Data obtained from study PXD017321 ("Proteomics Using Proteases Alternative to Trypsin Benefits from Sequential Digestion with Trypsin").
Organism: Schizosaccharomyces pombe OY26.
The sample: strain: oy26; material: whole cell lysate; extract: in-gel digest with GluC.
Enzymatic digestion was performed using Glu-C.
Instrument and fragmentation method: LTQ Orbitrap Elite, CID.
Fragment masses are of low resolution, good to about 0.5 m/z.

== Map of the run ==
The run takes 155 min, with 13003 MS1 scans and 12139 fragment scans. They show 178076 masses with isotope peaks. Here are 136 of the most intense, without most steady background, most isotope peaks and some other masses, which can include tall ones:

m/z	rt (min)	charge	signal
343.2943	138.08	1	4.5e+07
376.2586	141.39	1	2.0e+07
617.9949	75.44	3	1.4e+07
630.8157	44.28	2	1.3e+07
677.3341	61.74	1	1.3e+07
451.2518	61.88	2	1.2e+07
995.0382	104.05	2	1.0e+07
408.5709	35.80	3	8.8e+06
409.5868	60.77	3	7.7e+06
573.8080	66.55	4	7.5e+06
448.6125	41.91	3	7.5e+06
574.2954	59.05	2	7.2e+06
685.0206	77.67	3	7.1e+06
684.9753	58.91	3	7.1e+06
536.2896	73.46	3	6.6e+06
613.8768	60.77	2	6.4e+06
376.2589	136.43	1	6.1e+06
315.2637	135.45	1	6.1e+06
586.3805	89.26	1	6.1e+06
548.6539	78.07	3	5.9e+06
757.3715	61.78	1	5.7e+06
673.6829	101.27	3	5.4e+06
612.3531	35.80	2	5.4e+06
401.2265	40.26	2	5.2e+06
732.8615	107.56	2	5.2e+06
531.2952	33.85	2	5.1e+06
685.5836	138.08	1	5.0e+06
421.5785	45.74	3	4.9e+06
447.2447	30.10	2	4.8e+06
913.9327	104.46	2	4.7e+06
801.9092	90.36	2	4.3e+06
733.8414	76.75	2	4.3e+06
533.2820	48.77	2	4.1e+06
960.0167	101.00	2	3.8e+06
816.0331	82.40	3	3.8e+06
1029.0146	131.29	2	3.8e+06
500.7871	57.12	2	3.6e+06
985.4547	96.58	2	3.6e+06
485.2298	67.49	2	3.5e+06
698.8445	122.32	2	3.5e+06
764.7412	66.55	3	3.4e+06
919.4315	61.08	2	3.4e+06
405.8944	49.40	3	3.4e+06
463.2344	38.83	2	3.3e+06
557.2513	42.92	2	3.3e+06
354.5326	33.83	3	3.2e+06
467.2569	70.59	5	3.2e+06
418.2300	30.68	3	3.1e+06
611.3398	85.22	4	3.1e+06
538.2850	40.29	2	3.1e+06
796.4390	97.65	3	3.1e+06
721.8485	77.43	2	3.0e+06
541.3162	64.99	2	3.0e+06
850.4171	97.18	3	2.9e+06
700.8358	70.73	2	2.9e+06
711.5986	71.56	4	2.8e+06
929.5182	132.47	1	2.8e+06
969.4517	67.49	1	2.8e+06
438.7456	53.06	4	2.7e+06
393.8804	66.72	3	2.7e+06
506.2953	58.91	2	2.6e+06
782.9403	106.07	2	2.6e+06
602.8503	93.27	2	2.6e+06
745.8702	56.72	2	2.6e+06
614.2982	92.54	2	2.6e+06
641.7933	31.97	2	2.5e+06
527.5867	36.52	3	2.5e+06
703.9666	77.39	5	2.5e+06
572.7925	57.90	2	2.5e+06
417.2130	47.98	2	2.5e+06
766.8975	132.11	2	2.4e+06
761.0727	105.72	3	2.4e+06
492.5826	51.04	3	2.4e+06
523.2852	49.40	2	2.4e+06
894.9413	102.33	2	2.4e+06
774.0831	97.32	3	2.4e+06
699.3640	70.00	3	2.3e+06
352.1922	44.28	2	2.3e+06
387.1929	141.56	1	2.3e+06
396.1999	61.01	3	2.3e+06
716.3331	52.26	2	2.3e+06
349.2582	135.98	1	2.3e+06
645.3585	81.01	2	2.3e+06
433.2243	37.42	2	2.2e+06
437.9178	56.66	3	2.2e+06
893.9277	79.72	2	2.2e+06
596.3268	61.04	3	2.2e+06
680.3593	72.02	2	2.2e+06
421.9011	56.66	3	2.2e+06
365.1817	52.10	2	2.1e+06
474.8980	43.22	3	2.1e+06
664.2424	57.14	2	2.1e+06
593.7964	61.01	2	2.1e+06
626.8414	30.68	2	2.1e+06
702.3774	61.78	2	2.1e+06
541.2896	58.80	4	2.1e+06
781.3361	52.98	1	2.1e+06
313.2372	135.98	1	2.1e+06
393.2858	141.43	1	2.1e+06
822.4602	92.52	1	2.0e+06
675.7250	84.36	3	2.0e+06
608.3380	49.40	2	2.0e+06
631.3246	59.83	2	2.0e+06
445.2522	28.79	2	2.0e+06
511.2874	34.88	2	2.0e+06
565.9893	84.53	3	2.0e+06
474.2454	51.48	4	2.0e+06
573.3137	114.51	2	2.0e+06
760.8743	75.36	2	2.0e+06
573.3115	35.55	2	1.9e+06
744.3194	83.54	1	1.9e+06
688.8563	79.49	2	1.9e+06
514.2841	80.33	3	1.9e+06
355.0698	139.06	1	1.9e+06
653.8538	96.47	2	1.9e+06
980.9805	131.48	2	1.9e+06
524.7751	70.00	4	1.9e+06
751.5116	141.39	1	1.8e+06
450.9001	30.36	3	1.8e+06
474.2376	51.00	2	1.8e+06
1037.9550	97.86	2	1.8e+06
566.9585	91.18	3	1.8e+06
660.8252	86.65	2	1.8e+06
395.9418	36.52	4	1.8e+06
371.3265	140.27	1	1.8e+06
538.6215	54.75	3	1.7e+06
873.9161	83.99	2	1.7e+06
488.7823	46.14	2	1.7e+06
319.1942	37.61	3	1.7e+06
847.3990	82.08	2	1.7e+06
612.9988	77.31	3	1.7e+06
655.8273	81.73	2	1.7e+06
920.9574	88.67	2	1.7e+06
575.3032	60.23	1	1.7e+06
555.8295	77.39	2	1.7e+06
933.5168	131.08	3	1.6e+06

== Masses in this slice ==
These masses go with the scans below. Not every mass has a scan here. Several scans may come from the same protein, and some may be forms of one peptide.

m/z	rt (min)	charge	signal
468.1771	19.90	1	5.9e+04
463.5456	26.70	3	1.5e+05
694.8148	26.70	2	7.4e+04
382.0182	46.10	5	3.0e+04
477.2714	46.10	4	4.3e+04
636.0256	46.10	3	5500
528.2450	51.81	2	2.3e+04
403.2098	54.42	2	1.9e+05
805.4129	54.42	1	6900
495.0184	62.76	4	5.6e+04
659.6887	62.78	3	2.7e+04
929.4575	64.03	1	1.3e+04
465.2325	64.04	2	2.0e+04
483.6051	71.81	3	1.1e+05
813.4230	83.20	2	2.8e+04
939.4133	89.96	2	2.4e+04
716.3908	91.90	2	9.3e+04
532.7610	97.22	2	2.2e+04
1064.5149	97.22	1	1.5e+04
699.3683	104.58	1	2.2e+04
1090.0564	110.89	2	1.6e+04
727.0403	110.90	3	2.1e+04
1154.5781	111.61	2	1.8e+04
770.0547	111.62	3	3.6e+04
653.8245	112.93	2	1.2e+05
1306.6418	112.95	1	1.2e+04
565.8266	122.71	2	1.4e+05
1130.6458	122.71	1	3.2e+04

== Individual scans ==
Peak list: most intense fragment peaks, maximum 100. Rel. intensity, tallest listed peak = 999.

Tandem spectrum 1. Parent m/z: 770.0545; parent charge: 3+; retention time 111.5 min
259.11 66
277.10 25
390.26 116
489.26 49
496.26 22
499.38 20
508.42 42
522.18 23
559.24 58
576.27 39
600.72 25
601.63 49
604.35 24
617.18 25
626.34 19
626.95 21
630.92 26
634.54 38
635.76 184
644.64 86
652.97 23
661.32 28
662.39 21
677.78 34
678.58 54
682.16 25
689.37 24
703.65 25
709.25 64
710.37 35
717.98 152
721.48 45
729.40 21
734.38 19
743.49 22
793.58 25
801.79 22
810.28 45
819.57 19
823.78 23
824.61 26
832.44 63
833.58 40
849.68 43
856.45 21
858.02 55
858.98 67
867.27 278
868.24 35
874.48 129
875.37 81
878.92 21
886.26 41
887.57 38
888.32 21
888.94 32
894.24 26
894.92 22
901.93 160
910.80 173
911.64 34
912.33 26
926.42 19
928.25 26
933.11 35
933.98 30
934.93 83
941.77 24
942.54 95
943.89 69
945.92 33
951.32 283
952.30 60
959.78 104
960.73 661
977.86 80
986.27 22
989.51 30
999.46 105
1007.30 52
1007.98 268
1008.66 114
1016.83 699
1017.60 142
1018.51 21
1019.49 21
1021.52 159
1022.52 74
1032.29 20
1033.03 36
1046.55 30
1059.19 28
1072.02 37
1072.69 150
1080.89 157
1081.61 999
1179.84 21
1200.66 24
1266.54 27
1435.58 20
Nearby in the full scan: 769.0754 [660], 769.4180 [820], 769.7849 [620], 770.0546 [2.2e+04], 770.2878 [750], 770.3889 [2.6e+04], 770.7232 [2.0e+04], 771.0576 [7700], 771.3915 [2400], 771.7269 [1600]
Ranked matches:
  ATTKMGAGNPLSSAFGQISVLEE [99%]
Labelled peaks: 277.10: y2; 390.26: y3; 489.26: y4; 576.27: y5; 689.37: y6; 874.48: y8; 1021.52: y9; 1266.54: y12; 661.32: b7; 832.44: b9; 644.64: b14^2; 717.98: b15^2; 867.27: b18^2; 910.80: b19^2; 959.78: b20^2; 1016.83: b21^2; 1080.89: b22^2; 259.11: y2-H2O; 856.45: y8-H2O; 635.76: b14-H2O^2 or b14-NH3^2; 901.93: b19-NH3^2 or b19-H2O^2; 1007.98: b21-NH3^2 or b21-H2O^2; 833.58: b9 M+1; 875.37: y8 M+1; 1022.52: y9 M+1

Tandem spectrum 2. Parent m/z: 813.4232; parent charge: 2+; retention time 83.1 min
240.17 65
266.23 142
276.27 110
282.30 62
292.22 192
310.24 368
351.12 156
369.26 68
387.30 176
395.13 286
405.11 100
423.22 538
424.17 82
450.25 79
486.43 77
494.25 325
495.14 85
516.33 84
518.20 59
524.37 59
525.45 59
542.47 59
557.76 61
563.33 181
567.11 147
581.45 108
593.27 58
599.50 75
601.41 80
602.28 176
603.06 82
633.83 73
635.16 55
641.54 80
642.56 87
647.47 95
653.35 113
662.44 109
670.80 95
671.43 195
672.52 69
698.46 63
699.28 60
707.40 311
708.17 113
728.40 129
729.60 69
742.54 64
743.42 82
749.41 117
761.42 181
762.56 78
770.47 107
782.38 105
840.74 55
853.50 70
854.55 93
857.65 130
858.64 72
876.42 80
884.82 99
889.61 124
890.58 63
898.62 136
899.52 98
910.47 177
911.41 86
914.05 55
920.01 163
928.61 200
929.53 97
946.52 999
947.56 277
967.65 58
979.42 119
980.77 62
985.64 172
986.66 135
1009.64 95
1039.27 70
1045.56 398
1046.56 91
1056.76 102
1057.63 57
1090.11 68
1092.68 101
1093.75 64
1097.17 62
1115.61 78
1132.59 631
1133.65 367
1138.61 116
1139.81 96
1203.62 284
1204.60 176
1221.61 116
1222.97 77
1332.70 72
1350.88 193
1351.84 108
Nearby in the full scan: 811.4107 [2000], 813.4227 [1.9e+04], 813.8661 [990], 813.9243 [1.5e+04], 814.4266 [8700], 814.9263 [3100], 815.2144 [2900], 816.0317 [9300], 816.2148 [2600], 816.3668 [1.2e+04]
Ranked matches:
  (-17.03)-QTPLASVGKNLEEKE [99%]
Labelled peaks: 276.27: y2; 405.11: y3; 647.47: y5; 761.42: y6; 889.61: y7; 946.52: y8; 1045.56: y9; 1132.59: y10; 1203.62: y11; 707.40: y13^2; 310.24: b3; 423.22: b4; 494.25: b5; 979.42: b10; 1092.68: b11; 1221.61: b12; 1115.61: y10-NH3; 292.22: b3-H2O; 563.33: b6-H2O; 662.44: b7-H2O; 1332.70: b13-H2O; 282.30: a3; 602.28: y11^2 or b12-H2O^2; 424.17: b4 M+1; 495.14: b5 M+1; 762.56: y6 M+1; 890.58: y7 M+1; 947.56: y8 M+1; 1046.56: y9 M+1; 1093.75: b11 M+1; 1133.65: y10 M+1

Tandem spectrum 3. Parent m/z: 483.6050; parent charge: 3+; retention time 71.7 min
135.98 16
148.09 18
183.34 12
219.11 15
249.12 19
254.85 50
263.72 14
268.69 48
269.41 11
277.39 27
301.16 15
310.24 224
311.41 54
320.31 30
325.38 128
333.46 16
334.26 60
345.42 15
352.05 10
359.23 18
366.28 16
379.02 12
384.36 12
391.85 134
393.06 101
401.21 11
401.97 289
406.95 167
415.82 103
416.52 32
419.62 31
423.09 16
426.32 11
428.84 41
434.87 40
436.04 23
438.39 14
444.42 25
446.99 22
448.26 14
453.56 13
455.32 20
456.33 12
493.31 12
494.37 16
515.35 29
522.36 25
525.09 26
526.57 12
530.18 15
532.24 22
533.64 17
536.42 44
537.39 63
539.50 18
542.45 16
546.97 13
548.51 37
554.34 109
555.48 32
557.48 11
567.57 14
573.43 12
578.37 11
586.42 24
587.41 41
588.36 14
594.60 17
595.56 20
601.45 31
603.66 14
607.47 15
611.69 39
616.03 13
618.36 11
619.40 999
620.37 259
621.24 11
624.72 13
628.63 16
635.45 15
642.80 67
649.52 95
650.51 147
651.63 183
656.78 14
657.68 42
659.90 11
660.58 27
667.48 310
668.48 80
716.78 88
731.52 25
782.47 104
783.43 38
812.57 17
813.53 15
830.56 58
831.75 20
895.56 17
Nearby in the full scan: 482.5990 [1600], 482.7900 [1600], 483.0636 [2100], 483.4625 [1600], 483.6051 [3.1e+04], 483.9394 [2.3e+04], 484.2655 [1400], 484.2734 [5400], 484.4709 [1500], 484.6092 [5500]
Ranked matches:
  QVRAVLYPRFAE [99%]
Labelled peaks: 522.36: y4; 619.40: y5; 310.24: y5^2; 782.47: y6; 391.85: y6^2; 554.34: b5; 667.48: b6; 334.26: b6^2; 830.56: b7; 415.82: b7^2; 651.63: b11^2; 601.45: y5-H2O; 536.42: b5-H2O; 537.39: b5-NH3; 649.52: b6-H2O; 650.51: b6-NH3; 325.38: b6-H2O^2; 406.95: b7-H2O^2; 555.48: b5 M+1; 620.37: y5 M+1; 668.48: b6 M+1; 783.43: y6 M+1; 831.75: b7 M+1

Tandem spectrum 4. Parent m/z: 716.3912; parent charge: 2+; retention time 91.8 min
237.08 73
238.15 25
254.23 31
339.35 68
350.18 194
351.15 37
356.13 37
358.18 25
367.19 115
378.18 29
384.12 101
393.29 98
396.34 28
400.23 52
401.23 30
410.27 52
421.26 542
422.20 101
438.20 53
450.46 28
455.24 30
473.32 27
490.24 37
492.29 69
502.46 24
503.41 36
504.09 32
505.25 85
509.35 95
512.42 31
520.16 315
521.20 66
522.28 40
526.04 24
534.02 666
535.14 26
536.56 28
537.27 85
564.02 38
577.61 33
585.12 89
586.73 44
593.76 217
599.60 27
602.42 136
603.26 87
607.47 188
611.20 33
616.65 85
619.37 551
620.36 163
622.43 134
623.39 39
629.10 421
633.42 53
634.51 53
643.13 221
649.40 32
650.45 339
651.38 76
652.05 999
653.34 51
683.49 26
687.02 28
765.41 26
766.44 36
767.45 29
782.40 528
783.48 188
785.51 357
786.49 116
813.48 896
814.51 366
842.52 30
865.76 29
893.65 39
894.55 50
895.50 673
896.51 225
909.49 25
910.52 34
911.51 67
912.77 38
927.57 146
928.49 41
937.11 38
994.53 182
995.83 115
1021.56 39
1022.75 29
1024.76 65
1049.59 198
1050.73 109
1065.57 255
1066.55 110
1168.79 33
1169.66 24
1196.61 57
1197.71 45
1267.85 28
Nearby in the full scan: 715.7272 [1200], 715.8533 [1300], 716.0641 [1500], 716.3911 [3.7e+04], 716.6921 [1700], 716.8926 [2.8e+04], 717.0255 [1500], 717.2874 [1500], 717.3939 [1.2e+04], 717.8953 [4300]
Against scan 3, this peptide measures about 17.03 Da lighter. The peaks in common include scan 3's y4, y5 and y6. Moved by the same mass, divided by the ion's charge: scan 3's b5 to 537.27, b6 to 650.45, b7 to 813.48, b11^2 to 643.13.
Ranked matches:
  (-17.03)-QVRAVLYPRFAE [99%]
Labelled peaks: 522.28: y4; 619.37: y5; 782.40: y6; 895.50: y7; 994.53: y8; 1065.57: y9; 367.19: b3; 438.20: b4; 537.27: b5; 650.45: b6; 813.48: b7; 910.52: b8; 534.02: b9^2; 607.47: b10^2; 643.13: b11^2; 505.25: y4-NH3; 765.41: y6-NH3; 652.05: y11-H2O^2; 350.18: b3-NH3; 421.26: b4-NH3; 633.42: b6-NH3; 1049.59: b9-NH3; 1196.61: b10-NH3; 410.27: a4; 509.35: a5; 622.43: a6; 602.42: y10-H2O^2 or y5-NH3; 351.15: b3-NH3 M+1; 422.20: b4-NH3 M+1; 620.36: y5 M+1; 651.38: b6 M+1; 783.48: y6 M+1; 814.51: b7 M+1; 896.51: y7 M+1; 1050.73: b9-NH3 M+1; 1197.71: b10-NH3 M+1

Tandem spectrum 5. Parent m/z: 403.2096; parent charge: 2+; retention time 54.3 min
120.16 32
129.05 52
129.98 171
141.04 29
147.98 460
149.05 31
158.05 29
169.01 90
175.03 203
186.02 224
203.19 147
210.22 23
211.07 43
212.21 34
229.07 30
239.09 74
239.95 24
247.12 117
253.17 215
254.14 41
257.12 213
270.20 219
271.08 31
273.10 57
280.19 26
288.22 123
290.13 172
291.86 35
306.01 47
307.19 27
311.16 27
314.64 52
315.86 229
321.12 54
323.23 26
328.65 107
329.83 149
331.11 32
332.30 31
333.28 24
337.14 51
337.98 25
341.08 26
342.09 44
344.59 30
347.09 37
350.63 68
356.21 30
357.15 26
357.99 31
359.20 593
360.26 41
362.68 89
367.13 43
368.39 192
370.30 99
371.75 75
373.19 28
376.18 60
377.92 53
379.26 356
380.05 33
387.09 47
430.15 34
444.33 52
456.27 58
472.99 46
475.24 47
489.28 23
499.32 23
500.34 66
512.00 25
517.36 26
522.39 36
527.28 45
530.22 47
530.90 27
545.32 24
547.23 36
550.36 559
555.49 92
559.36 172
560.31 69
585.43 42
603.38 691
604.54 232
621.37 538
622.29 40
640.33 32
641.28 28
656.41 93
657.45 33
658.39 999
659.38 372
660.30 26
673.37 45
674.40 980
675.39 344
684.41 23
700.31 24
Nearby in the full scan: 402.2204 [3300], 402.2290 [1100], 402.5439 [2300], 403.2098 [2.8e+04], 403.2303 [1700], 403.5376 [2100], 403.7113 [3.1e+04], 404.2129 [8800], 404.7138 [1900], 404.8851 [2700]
Ranked matches:
  MAKLDVE [99%]
Labelled peaks: 147.98: y1; 247.12: y2; 475.24: y4; 603.38: y5; 674.40: y6; 203.19: b2; 331.11: b3; 444.33: b4; 559.36: b5; 658.39: b6; 329.83: b6^2; 129.98: y1-H2O; 656.41: y6-H2O; 640.33: b6-H2O; 175.03: a2; 560.31: b5 M+1; 604.54: y5 M+1; 659.38: b6 M+1; 675.39: y6 M+1

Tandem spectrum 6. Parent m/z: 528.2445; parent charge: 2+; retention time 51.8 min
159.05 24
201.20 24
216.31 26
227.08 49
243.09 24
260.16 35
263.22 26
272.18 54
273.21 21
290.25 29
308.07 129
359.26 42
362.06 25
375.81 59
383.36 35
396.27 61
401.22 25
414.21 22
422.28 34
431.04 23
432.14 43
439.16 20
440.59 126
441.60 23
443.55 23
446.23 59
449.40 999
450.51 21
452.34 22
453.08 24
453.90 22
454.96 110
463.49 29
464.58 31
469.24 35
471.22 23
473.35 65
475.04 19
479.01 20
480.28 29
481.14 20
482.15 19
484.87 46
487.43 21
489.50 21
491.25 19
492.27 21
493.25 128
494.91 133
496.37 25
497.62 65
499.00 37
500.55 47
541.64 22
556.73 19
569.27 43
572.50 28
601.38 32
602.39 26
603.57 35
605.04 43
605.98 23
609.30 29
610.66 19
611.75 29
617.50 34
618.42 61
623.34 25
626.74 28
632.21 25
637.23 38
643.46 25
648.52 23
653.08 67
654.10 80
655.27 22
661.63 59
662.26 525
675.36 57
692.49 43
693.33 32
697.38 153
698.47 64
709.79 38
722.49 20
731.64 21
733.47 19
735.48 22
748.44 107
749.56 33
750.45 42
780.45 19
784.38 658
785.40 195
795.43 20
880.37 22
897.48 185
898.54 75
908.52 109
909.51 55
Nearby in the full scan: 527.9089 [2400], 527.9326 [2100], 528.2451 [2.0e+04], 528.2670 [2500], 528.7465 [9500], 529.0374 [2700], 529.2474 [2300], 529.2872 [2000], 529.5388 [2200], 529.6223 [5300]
Ranked matches:
  SAISKNFC(+57.02)E [99%]
Labelled peaks: 308.07: y2; 569.27: y4; 697.38: y5; 784.38: y6; 897.48: y7; 449.40: y7^2; 159.05: b2; 272.18: b3; 359.26: b4; 601.38: b6; 748.44: b7; 908.52: b8; 454.96: b8^2; 698.47: y5 M+1; 749.56: b7 M+1; 785.40: y6 M+1; 898.54: y7 M+1; 909.51: b8 M+1

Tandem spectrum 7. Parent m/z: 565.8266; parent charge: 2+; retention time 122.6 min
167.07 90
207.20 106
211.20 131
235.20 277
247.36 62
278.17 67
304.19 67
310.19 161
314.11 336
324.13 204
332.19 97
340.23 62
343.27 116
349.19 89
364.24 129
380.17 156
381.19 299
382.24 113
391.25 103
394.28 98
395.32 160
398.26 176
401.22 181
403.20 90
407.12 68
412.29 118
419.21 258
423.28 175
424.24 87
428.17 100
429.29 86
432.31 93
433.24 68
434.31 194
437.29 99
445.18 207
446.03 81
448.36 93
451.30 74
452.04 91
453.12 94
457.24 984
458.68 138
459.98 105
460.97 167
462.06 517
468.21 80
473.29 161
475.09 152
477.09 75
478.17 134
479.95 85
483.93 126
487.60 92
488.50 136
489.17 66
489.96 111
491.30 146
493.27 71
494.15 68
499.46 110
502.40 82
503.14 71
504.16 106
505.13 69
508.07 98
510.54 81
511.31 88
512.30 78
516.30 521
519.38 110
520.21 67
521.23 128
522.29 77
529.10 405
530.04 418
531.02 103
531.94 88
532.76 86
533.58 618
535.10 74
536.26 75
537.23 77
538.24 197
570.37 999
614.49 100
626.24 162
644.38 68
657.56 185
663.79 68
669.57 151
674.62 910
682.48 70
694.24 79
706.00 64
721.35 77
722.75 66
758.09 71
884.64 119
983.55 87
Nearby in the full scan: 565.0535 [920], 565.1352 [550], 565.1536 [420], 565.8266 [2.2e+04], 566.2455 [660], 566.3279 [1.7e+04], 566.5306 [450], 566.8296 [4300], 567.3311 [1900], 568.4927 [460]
Ranked matches:
  AYNLVLPIVE [95%]
Labelled peaks: 247.36: y2; 457.24: y4; 570.37: y5; 669.57: y6; 235.20: b2; 349.19: b3; 462.06: b4; 674.62: b6; 884.64: b8; 983.55: b9; 332.19: b3-NH3; 445.18: b4-NH3; 207.20: a2; 434.31: a4; 446.03: b4-NH3 M+1

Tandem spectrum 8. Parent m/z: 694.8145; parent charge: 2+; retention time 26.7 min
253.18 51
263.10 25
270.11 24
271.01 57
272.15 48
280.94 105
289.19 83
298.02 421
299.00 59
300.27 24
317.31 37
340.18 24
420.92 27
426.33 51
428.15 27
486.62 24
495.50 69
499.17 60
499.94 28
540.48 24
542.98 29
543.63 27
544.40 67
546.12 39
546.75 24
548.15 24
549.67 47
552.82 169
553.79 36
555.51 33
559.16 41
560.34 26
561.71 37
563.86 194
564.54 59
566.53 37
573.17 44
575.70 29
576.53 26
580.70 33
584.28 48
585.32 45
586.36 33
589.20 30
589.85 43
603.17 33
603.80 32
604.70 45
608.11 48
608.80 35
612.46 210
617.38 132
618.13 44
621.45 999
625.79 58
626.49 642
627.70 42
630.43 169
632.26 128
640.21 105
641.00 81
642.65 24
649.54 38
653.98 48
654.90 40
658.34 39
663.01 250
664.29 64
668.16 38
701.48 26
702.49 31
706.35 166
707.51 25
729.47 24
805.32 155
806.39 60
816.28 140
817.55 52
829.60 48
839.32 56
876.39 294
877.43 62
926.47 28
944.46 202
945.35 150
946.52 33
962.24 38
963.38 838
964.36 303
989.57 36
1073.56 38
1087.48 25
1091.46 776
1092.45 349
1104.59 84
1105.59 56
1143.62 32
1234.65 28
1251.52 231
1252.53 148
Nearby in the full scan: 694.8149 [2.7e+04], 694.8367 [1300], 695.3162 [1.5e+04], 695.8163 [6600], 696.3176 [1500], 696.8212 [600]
Ranked matches:
  HC(+57.02)KSAVRSAEDE [99%]
Labelled peaks: 263.10: y2; 706.35: y6; 805.32: y7; 876.39: y8; 963.38: y9; 1091.46: y10; 1251.52: y11; 626.49: y11^2; 298.02: b2; 584.28: b5; 839.32: b7; 926.47: b8; 563.86: b10^2; 621.45: b11^2; 1073.56: y10-H2O; 617.38: y11-H2O^2; 270.11: a2; 707.51: y6 M+1; 806.39: y7 M+1; 877.43: y8 M+1; 964.36: y9 M+1; 1092.45: y10 M+1; 1252.53: y11 M+1

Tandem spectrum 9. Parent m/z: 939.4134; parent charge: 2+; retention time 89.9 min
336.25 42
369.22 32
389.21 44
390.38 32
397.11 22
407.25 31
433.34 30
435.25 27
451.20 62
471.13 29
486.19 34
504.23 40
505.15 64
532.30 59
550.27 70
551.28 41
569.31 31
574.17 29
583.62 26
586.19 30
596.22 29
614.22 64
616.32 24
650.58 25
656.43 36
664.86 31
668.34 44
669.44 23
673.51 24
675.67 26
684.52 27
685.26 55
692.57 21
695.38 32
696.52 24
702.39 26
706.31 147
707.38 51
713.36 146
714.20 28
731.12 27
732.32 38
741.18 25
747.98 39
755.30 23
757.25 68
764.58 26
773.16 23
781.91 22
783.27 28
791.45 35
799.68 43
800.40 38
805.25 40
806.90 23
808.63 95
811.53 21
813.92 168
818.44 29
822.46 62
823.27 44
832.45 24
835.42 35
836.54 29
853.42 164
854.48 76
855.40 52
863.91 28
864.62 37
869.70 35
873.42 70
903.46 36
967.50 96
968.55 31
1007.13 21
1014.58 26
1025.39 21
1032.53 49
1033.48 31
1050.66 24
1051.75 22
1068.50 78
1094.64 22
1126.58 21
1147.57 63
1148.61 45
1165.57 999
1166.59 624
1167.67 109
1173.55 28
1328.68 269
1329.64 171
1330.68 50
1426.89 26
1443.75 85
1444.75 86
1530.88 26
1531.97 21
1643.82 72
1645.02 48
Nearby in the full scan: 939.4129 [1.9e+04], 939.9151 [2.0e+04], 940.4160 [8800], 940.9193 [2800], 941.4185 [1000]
Ranked matches:
  VDGYDYPTNFRDSITD [99%]
Labelled peaks: 706.31: y6; 853.42: y7; 967.50: y8; 1068.50: y9; 1165.57: y10; 713.36: b6; 1025.39: b9; 1643.82: b14; 835.42: y7-H2O; 1147.57: y10-H2O; 695.38: b6-H2O; 407.25: a4; 685.26: a6; 1328.68: y11 or b11; 1443.75: y12 or b12; 707.38: y6 M+1; 714.20: b6 M+1; 854.48: y7 M+1; 968.55: y8 M+1; 1166.59: y10 M+1; 1645.02: b14 M+1

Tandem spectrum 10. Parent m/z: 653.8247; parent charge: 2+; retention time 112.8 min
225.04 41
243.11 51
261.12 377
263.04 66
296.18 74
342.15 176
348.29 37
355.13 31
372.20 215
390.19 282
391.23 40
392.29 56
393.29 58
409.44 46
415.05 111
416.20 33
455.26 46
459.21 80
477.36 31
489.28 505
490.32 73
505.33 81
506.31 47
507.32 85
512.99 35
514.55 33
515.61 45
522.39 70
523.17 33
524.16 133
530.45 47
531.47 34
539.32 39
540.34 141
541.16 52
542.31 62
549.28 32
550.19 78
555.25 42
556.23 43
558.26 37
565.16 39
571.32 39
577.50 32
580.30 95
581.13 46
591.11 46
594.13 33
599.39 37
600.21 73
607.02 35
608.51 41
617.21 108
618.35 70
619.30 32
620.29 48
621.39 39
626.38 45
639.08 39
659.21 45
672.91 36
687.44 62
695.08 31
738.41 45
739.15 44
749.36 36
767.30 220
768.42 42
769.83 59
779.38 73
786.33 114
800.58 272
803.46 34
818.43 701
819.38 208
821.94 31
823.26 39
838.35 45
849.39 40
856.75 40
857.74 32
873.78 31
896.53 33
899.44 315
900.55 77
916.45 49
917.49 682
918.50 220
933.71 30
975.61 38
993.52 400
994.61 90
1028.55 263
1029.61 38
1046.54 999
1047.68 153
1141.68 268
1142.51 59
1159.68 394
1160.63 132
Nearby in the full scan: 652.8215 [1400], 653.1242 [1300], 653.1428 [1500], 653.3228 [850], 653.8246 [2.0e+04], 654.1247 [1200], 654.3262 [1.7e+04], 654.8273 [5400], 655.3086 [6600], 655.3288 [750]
Ranked matches:
  LSLPEDYVELE [99%]
Labelled peaks: 261.12: y2; 390.19: y3; 489.28: y4; 767.30: y6; 993.52: y8; 540.34: b5; 818.43: b7; 917.49: b8; 1046.54: b9; 1159.68: b10; 372.20: y3-H2O; 749.36: y6-H2O; 296.18: b3-H2O; 393.29: b4-H2O; 522.39: b5-H2O; 899.44: b8-H2O; 1028.55: b9-H2O; 1141.68: b10-H2O; 391.23: y3 M+1; 490.32: y4 M+1; 541.16: b5 M+1; 768.42: y6 M+1; 819.38: b7 M+1; 900.55: b8-H2O M+1; 918.50: b8 M+1; 994.61: y8 M+1; 1029.61: b9-H2O M+1; 1047.68: b9 M+1; 1142.51: b10-H2O M+1; 1160.63: b10 M+1

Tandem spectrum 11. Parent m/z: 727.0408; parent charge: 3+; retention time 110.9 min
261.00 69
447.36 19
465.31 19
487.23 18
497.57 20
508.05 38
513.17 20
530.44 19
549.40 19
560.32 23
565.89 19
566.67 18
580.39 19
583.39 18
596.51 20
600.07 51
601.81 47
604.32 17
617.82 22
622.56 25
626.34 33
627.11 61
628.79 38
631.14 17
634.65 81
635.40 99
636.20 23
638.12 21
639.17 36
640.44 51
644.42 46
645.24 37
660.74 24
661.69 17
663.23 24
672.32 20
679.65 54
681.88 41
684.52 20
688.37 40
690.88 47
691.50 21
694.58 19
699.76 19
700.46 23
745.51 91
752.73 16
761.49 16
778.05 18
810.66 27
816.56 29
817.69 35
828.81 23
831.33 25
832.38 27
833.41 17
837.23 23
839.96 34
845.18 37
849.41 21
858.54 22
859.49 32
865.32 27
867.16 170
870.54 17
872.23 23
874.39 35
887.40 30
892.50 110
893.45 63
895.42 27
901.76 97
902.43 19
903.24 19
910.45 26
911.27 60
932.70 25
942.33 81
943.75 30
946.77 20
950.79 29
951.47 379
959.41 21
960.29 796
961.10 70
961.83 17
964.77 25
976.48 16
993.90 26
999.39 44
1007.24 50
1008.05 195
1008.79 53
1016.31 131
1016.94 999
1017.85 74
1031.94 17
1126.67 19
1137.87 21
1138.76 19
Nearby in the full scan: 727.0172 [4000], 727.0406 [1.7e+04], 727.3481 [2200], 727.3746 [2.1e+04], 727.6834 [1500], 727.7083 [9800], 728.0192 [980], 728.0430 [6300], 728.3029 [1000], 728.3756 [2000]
Against scan 1, the neutral mass is about 129.04 Da lighter. Shared peaks include scan 1's b9, b18^2 and b21^2. Shifted by that mass: scan 1's y6 to 560.32 (y5 here), y8 to 745.51 (y7 here), y9 to 892.50 (y8 here).
Ranked matches:
  ATTKMGAGNPLSSAFGQISVLE [99%]
Labelled peaks: 560.32: y5; 688.37: y6; 745.51: y7; 892.50: y8; 832.38: b9; 867.16: b18^2; 960.29: b20^2; 1016.94: b21^2; 635.40: b14-H2O^2; 901.76: b19-H2O^2; 951.47: b20-H2O^2 or b20-NH3^2; 833.41: b9 M+1; 893.45: y8 M+1

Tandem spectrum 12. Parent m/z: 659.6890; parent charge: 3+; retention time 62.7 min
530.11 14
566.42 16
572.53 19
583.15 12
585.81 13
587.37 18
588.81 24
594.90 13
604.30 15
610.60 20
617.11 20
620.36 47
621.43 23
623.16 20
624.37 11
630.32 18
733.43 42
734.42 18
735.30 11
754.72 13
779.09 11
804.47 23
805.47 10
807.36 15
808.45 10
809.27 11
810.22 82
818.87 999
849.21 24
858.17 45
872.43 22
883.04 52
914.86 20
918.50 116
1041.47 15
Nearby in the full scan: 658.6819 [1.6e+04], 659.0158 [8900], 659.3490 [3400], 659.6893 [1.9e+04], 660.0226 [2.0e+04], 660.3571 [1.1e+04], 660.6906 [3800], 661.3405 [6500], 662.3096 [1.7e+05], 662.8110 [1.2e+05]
Ranked matches:
  AAAKPSRTLYNAISRAASE [90%]
Labelled peaks: 620.36: y6; 733.43: y7; 804.47: y8; 918.50: y9; 818.87: y15^2; 810.22: y15-NH3^2; 621.43: y6 M+1; 734.42: y7 M+1; 805.47: y8 M+1

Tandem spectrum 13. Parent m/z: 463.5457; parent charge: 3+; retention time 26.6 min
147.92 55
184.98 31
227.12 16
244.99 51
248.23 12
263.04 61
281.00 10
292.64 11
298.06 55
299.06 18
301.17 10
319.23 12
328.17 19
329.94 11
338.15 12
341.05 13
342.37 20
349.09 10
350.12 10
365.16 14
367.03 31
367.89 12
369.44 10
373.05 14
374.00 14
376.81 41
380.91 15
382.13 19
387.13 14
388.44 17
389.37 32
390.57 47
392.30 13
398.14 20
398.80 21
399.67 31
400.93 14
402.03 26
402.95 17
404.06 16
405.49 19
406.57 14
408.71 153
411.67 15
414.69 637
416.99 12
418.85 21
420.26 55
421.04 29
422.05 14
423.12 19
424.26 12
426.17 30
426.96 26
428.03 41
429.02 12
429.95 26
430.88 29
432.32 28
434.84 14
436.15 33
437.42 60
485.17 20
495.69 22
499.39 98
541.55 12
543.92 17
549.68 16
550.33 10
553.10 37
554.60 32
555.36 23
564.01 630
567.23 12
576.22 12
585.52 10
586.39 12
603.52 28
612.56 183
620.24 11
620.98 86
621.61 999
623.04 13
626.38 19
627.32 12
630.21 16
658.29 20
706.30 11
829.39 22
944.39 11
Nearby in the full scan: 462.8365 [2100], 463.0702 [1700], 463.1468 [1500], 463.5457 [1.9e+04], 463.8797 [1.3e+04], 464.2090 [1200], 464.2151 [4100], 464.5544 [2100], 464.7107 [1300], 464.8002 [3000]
The same neutral mass as scan 8, at another charge and at about the same time. Shared peaks include scan 8's b2, b10^2, b11^2 and y2.
Ranked matches:
  HC(+57.02)KSAVRSAEDE [99%]
Labelled peaks: 147.92: y1; 263.04: y2; 298.06: b2; 426.17: b3; 420.26: b7^2; 499.39: b9^2; 564.01: b10^2; 621.61: b11^2; 414.69: b11^3; 244.99: y2-H2O; 612.56: b11-H2O^2; 408.71: b11-H2O^3

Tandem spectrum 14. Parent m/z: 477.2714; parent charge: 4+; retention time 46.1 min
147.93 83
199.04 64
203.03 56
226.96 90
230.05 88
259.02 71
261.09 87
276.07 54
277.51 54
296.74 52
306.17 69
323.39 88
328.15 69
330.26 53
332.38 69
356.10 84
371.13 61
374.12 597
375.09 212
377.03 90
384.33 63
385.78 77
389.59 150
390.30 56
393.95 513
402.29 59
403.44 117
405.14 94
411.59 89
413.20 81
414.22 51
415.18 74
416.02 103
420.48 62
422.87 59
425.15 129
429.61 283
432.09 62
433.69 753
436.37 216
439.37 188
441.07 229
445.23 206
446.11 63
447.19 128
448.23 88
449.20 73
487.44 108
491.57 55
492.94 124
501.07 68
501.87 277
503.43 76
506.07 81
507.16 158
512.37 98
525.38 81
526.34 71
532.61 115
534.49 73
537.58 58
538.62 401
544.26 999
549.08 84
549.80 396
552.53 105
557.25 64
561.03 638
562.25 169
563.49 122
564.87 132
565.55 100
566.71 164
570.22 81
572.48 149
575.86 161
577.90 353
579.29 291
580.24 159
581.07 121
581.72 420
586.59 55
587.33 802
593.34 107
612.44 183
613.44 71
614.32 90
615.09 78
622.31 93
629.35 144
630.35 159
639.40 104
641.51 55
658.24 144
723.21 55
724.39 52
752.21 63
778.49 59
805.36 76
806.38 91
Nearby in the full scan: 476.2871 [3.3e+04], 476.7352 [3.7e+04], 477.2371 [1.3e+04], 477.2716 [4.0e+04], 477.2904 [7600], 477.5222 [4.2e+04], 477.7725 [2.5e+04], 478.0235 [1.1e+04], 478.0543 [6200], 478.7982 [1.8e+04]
Ranked matches:
  AHRVKADVQDKRLQLE [99%]
Labelled peaks: 147.93: y1; 261.09: y2; 393.95: y6^2; 564.87: y9^2; 622.31: y10^2; 778.49: b7; 439.37: b8^2; 503.43: b9^2; 561.03: b10^2; 587.33: b15^3; 658.24: y5 or y11^2

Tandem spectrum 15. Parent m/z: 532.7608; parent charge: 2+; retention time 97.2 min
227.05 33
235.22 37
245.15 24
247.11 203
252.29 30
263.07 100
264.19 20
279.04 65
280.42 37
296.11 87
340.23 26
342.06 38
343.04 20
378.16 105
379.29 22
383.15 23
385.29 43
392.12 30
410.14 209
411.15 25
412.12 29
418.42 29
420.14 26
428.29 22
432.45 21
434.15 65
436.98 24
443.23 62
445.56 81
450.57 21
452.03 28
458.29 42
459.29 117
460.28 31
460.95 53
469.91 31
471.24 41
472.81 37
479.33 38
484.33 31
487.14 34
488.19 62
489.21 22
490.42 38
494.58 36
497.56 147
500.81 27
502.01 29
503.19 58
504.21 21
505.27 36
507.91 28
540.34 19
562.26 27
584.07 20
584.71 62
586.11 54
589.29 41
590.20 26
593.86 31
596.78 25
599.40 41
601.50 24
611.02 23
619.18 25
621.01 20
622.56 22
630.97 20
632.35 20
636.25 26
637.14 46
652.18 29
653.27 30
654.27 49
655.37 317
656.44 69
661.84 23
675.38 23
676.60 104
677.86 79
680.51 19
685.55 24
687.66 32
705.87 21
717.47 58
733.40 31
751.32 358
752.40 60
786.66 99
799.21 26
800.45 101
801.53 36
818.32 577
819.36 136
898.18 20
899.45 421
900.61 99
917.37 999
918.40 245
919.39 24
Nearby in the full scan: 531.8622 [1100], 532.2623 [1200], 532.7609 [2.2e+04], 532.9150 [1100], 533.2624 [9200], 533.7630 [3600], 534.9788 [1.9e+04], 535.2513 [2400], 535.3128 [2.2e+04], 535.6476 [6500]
Against scan 10, the neutral mass is about 242.13 Da lighter. Recurring here: scan 10's b5, b7 and b8. Moved by the same mass: scan 10's y4 to 247.11 (y2 here), y8 to 751.32 (y6 here).
Ranked matches:
  LSLPEDYVE [95%]
Labelled peaks: 247.11: y2; 410.14: y3; 654.27: y5; 751.32: y6; 540.34: b5; 655.37: b6; 818.32: b7; 917.37: b8; 392.12: y3-H2O; 636.25: y5-H2O; 296.11: b3-H2O; 800.45: b7-H2O; 899.45: b8-H2O; 656.44: b6 M+1; 752.40: y6 M+1; 801.53: b7-H2O M+1; 819.36: b7 M+1; 900.61: b8-H2O M+1; 918.40: b8 M+1

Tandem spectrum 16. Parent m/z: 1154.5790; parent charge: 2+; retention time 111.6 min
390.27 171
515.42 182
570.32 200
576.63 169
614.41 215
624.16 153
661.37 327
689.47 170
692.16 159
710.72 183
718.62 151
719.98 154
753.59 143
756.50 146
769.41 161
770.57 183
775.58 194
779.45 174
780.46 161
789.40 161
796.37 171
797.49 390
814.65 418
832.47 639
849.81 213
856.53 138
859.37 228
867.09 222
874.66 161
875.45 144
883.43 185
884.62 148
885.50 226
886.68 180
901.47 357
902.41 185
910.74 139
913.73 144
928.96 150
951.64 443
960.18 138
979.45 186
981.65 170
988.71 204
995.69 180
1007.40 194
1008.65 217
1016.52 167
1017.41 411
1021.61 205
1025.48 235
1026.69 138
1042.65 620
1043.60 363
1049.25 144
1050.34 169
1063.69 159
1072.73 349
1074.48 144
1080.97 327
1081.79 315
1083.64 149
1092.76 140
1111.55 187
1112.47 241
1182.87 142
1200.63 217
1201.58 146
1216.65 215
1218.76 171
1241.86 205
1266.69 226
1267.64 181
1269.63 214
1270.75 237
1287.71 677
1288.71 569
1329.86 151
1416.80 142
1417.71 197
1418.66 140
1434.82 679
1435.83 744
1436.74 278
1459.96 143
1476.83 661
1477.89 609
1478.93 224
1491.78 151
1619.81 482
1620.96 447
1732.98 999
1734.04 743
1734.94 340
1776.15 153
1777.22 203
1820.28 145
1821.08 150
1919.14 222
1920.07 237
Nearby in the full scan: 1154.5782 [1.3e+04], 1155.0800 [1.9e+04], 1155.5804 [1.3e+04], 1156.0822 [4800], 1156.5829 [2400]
Same neutral mass as scan 1, in a different charge state and at about the same time. Recurring here: scan 1's b7, b9, b20^2, y3, y6, y8, y9 and y12.
Ranked matches:
  ATTKMGAGNPLSSAFGQISVLEE [99%]
Labelled peaks: 390.27: y3; 689.47: y6; 874.66: y8; 1021.61: y9; 1092.76: y10; 1266.69: y12; 1476.83: y14; 661.37: b7; 832.47: b9; 1042.65: b11; 1216.65: b13; 1287.71: b14; 1434.82: b15; 1491.78: b16; 1619.81: b17; 1732.98: b18; 1919.14: b20; 960.18: b20^2; 856.53: y8-H2O; 515.42: b5-H2O; 1025.48: b11-NH3; 1111.55: b12-H2O; 1269.63: b14-H2O; 1270.75: b14-NH3; 1416.80: b15-H2O; 1417.71: b15-NH3; 1043.60: b11 M+1; 1267.64: y12 M+1; 1288.71: b14 M+1; 1418.66: b15-NH3 M+1; 1435.83: b15 M+1; 1477.89: y14 M+1; 1620.96: b17 M+1; 1734.04: b18 M+1; 1920.07: b20 M+1

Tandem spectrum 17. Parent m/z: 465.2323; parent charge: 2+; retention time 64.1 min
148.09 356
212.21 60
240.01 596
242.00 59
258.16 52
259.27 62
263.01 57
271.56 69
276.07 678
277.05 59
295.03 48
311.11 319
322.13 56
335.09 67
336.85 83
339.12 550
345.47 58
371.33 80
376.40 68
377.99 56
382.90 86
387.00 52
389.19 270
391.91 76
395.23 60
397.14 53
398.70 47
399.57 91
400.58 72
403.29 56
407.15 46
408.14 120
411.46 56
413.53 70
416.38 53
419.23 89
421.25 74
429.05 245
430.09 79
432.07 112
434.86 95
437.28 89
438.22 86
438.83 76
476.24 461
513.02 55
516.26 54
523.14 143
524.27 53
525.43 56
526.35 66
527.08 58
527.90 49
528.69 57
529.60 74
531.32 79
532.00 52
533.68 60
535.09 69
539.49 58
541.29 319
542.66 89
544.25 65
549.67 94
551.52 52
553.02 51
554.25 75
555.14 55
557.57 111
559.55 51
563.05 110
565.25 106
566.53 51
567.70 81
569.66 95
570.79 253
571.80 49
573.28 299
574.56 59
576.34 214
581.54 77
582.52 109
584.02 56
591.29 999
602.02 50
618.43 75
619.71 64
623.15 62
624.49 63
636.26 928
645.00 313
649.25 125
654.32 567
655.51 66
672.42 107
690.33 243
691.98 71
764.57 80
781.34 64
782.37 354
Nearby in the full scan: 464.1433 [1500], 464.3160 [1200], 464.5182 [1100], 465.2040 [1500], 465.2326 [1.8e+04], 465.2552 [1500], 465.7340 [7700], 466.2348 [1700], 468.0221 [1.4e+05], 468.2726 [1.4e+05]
Ranked matches:
  (-17.03)-QQVDSLKE [99%]
Labelled peaks: 148.09: y1; 276.07: y2; 389.19: y3; 476.24: y4; 591.29: y5; 690.33: y6; 240.01: b2; 339.12: b3; 541.29: b5; 654.32: b6; 782.37: b7; 573.28: y5-H2O; 322.13: b3-NH3; 523.14: b5-H2O; 636.26: b6-H2O; 311.11: a3; 524.27: b5-H2O M+1; 655.51: b6 M+1

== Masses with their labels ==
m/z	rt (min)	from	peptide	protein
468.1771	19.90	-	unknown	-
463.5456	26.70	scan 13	HC(+57.02)KSAVRSAEDE	mug64
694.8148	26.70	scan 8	HC(+57.02)KSAVRSAEDE	mug64
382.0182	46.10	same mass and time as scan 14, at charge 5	AHRVKADVQDKRLQLE	mug64
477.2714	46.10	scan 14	AHRVKADVQDKRLQLE	mug64
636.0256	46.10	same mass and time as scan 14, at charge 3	AHRVKADVQDKRLQLE	mug64
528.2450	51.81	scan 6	SAISKNFC(+57.02)E	mug64
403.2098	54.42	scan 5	MAKLDVE	mug64
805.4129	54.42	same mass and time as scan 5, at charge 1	MAKLDVE	mug64
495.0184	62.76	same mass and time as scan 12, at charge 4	AAAKPSRTLYNAISRAASE	mug64
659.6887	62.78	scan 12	AAAKPSRTLYNAISRAASE	mug64
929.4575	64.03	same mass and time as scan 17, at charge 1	(-17.03)-QQVDSLKE	mug64
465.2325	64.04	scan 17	(-17.03)-QQVDSLKE	mug64
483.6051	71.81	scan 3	QVRAVLYPRFAE	mug64
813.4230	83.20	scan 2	(-17.03)-QTPLASVGKNLEEKE	mug64
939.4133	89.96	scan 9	VDGYDYPTNFRDSITD	mug64
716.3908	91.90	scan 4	(-17.03)-QVRAVLYPRFAE	mug64
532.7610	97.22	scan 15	LSLPEDYVE	mug64
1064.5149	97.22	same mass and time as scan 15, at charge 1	LSLPEDYVE	mug64
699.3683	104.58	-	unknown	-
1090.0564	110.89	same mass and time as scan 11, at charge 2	ATTKMGAGNPLSSAFGQISVLE	mug64
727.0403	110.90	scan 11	ATTKMGAGNPLSSAFGQISVLE	mug64
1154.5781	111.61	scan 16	ATTKMGAGNPLSSAFGQISVLEE	mug64
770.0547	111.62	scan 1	ATTKMGAGNPLSSAFGQISVLEE	mug64
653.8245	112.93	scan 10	LSLPEDYVELE	mug64
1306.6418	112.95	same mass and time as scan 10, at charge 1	LSLPEDYVELE	mug64
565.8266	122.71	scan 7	AYNLVLPIVE	mug64
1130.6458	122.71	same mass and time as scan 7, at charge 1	AYNLVLPIVE	mug64

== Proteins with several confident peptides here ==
- Scans 1, 2, 3, 4, 5, 6, 7, 8, 9, 10, 11, 12, 13, 14, 15, 16 and 17: 14 peptides of Meiotically up-regulated gene 64 protein (mug64, Q10253). These scans cover residues 41-69, 73-88, 108-164, 175-218 and 227-238 of its 286 residues.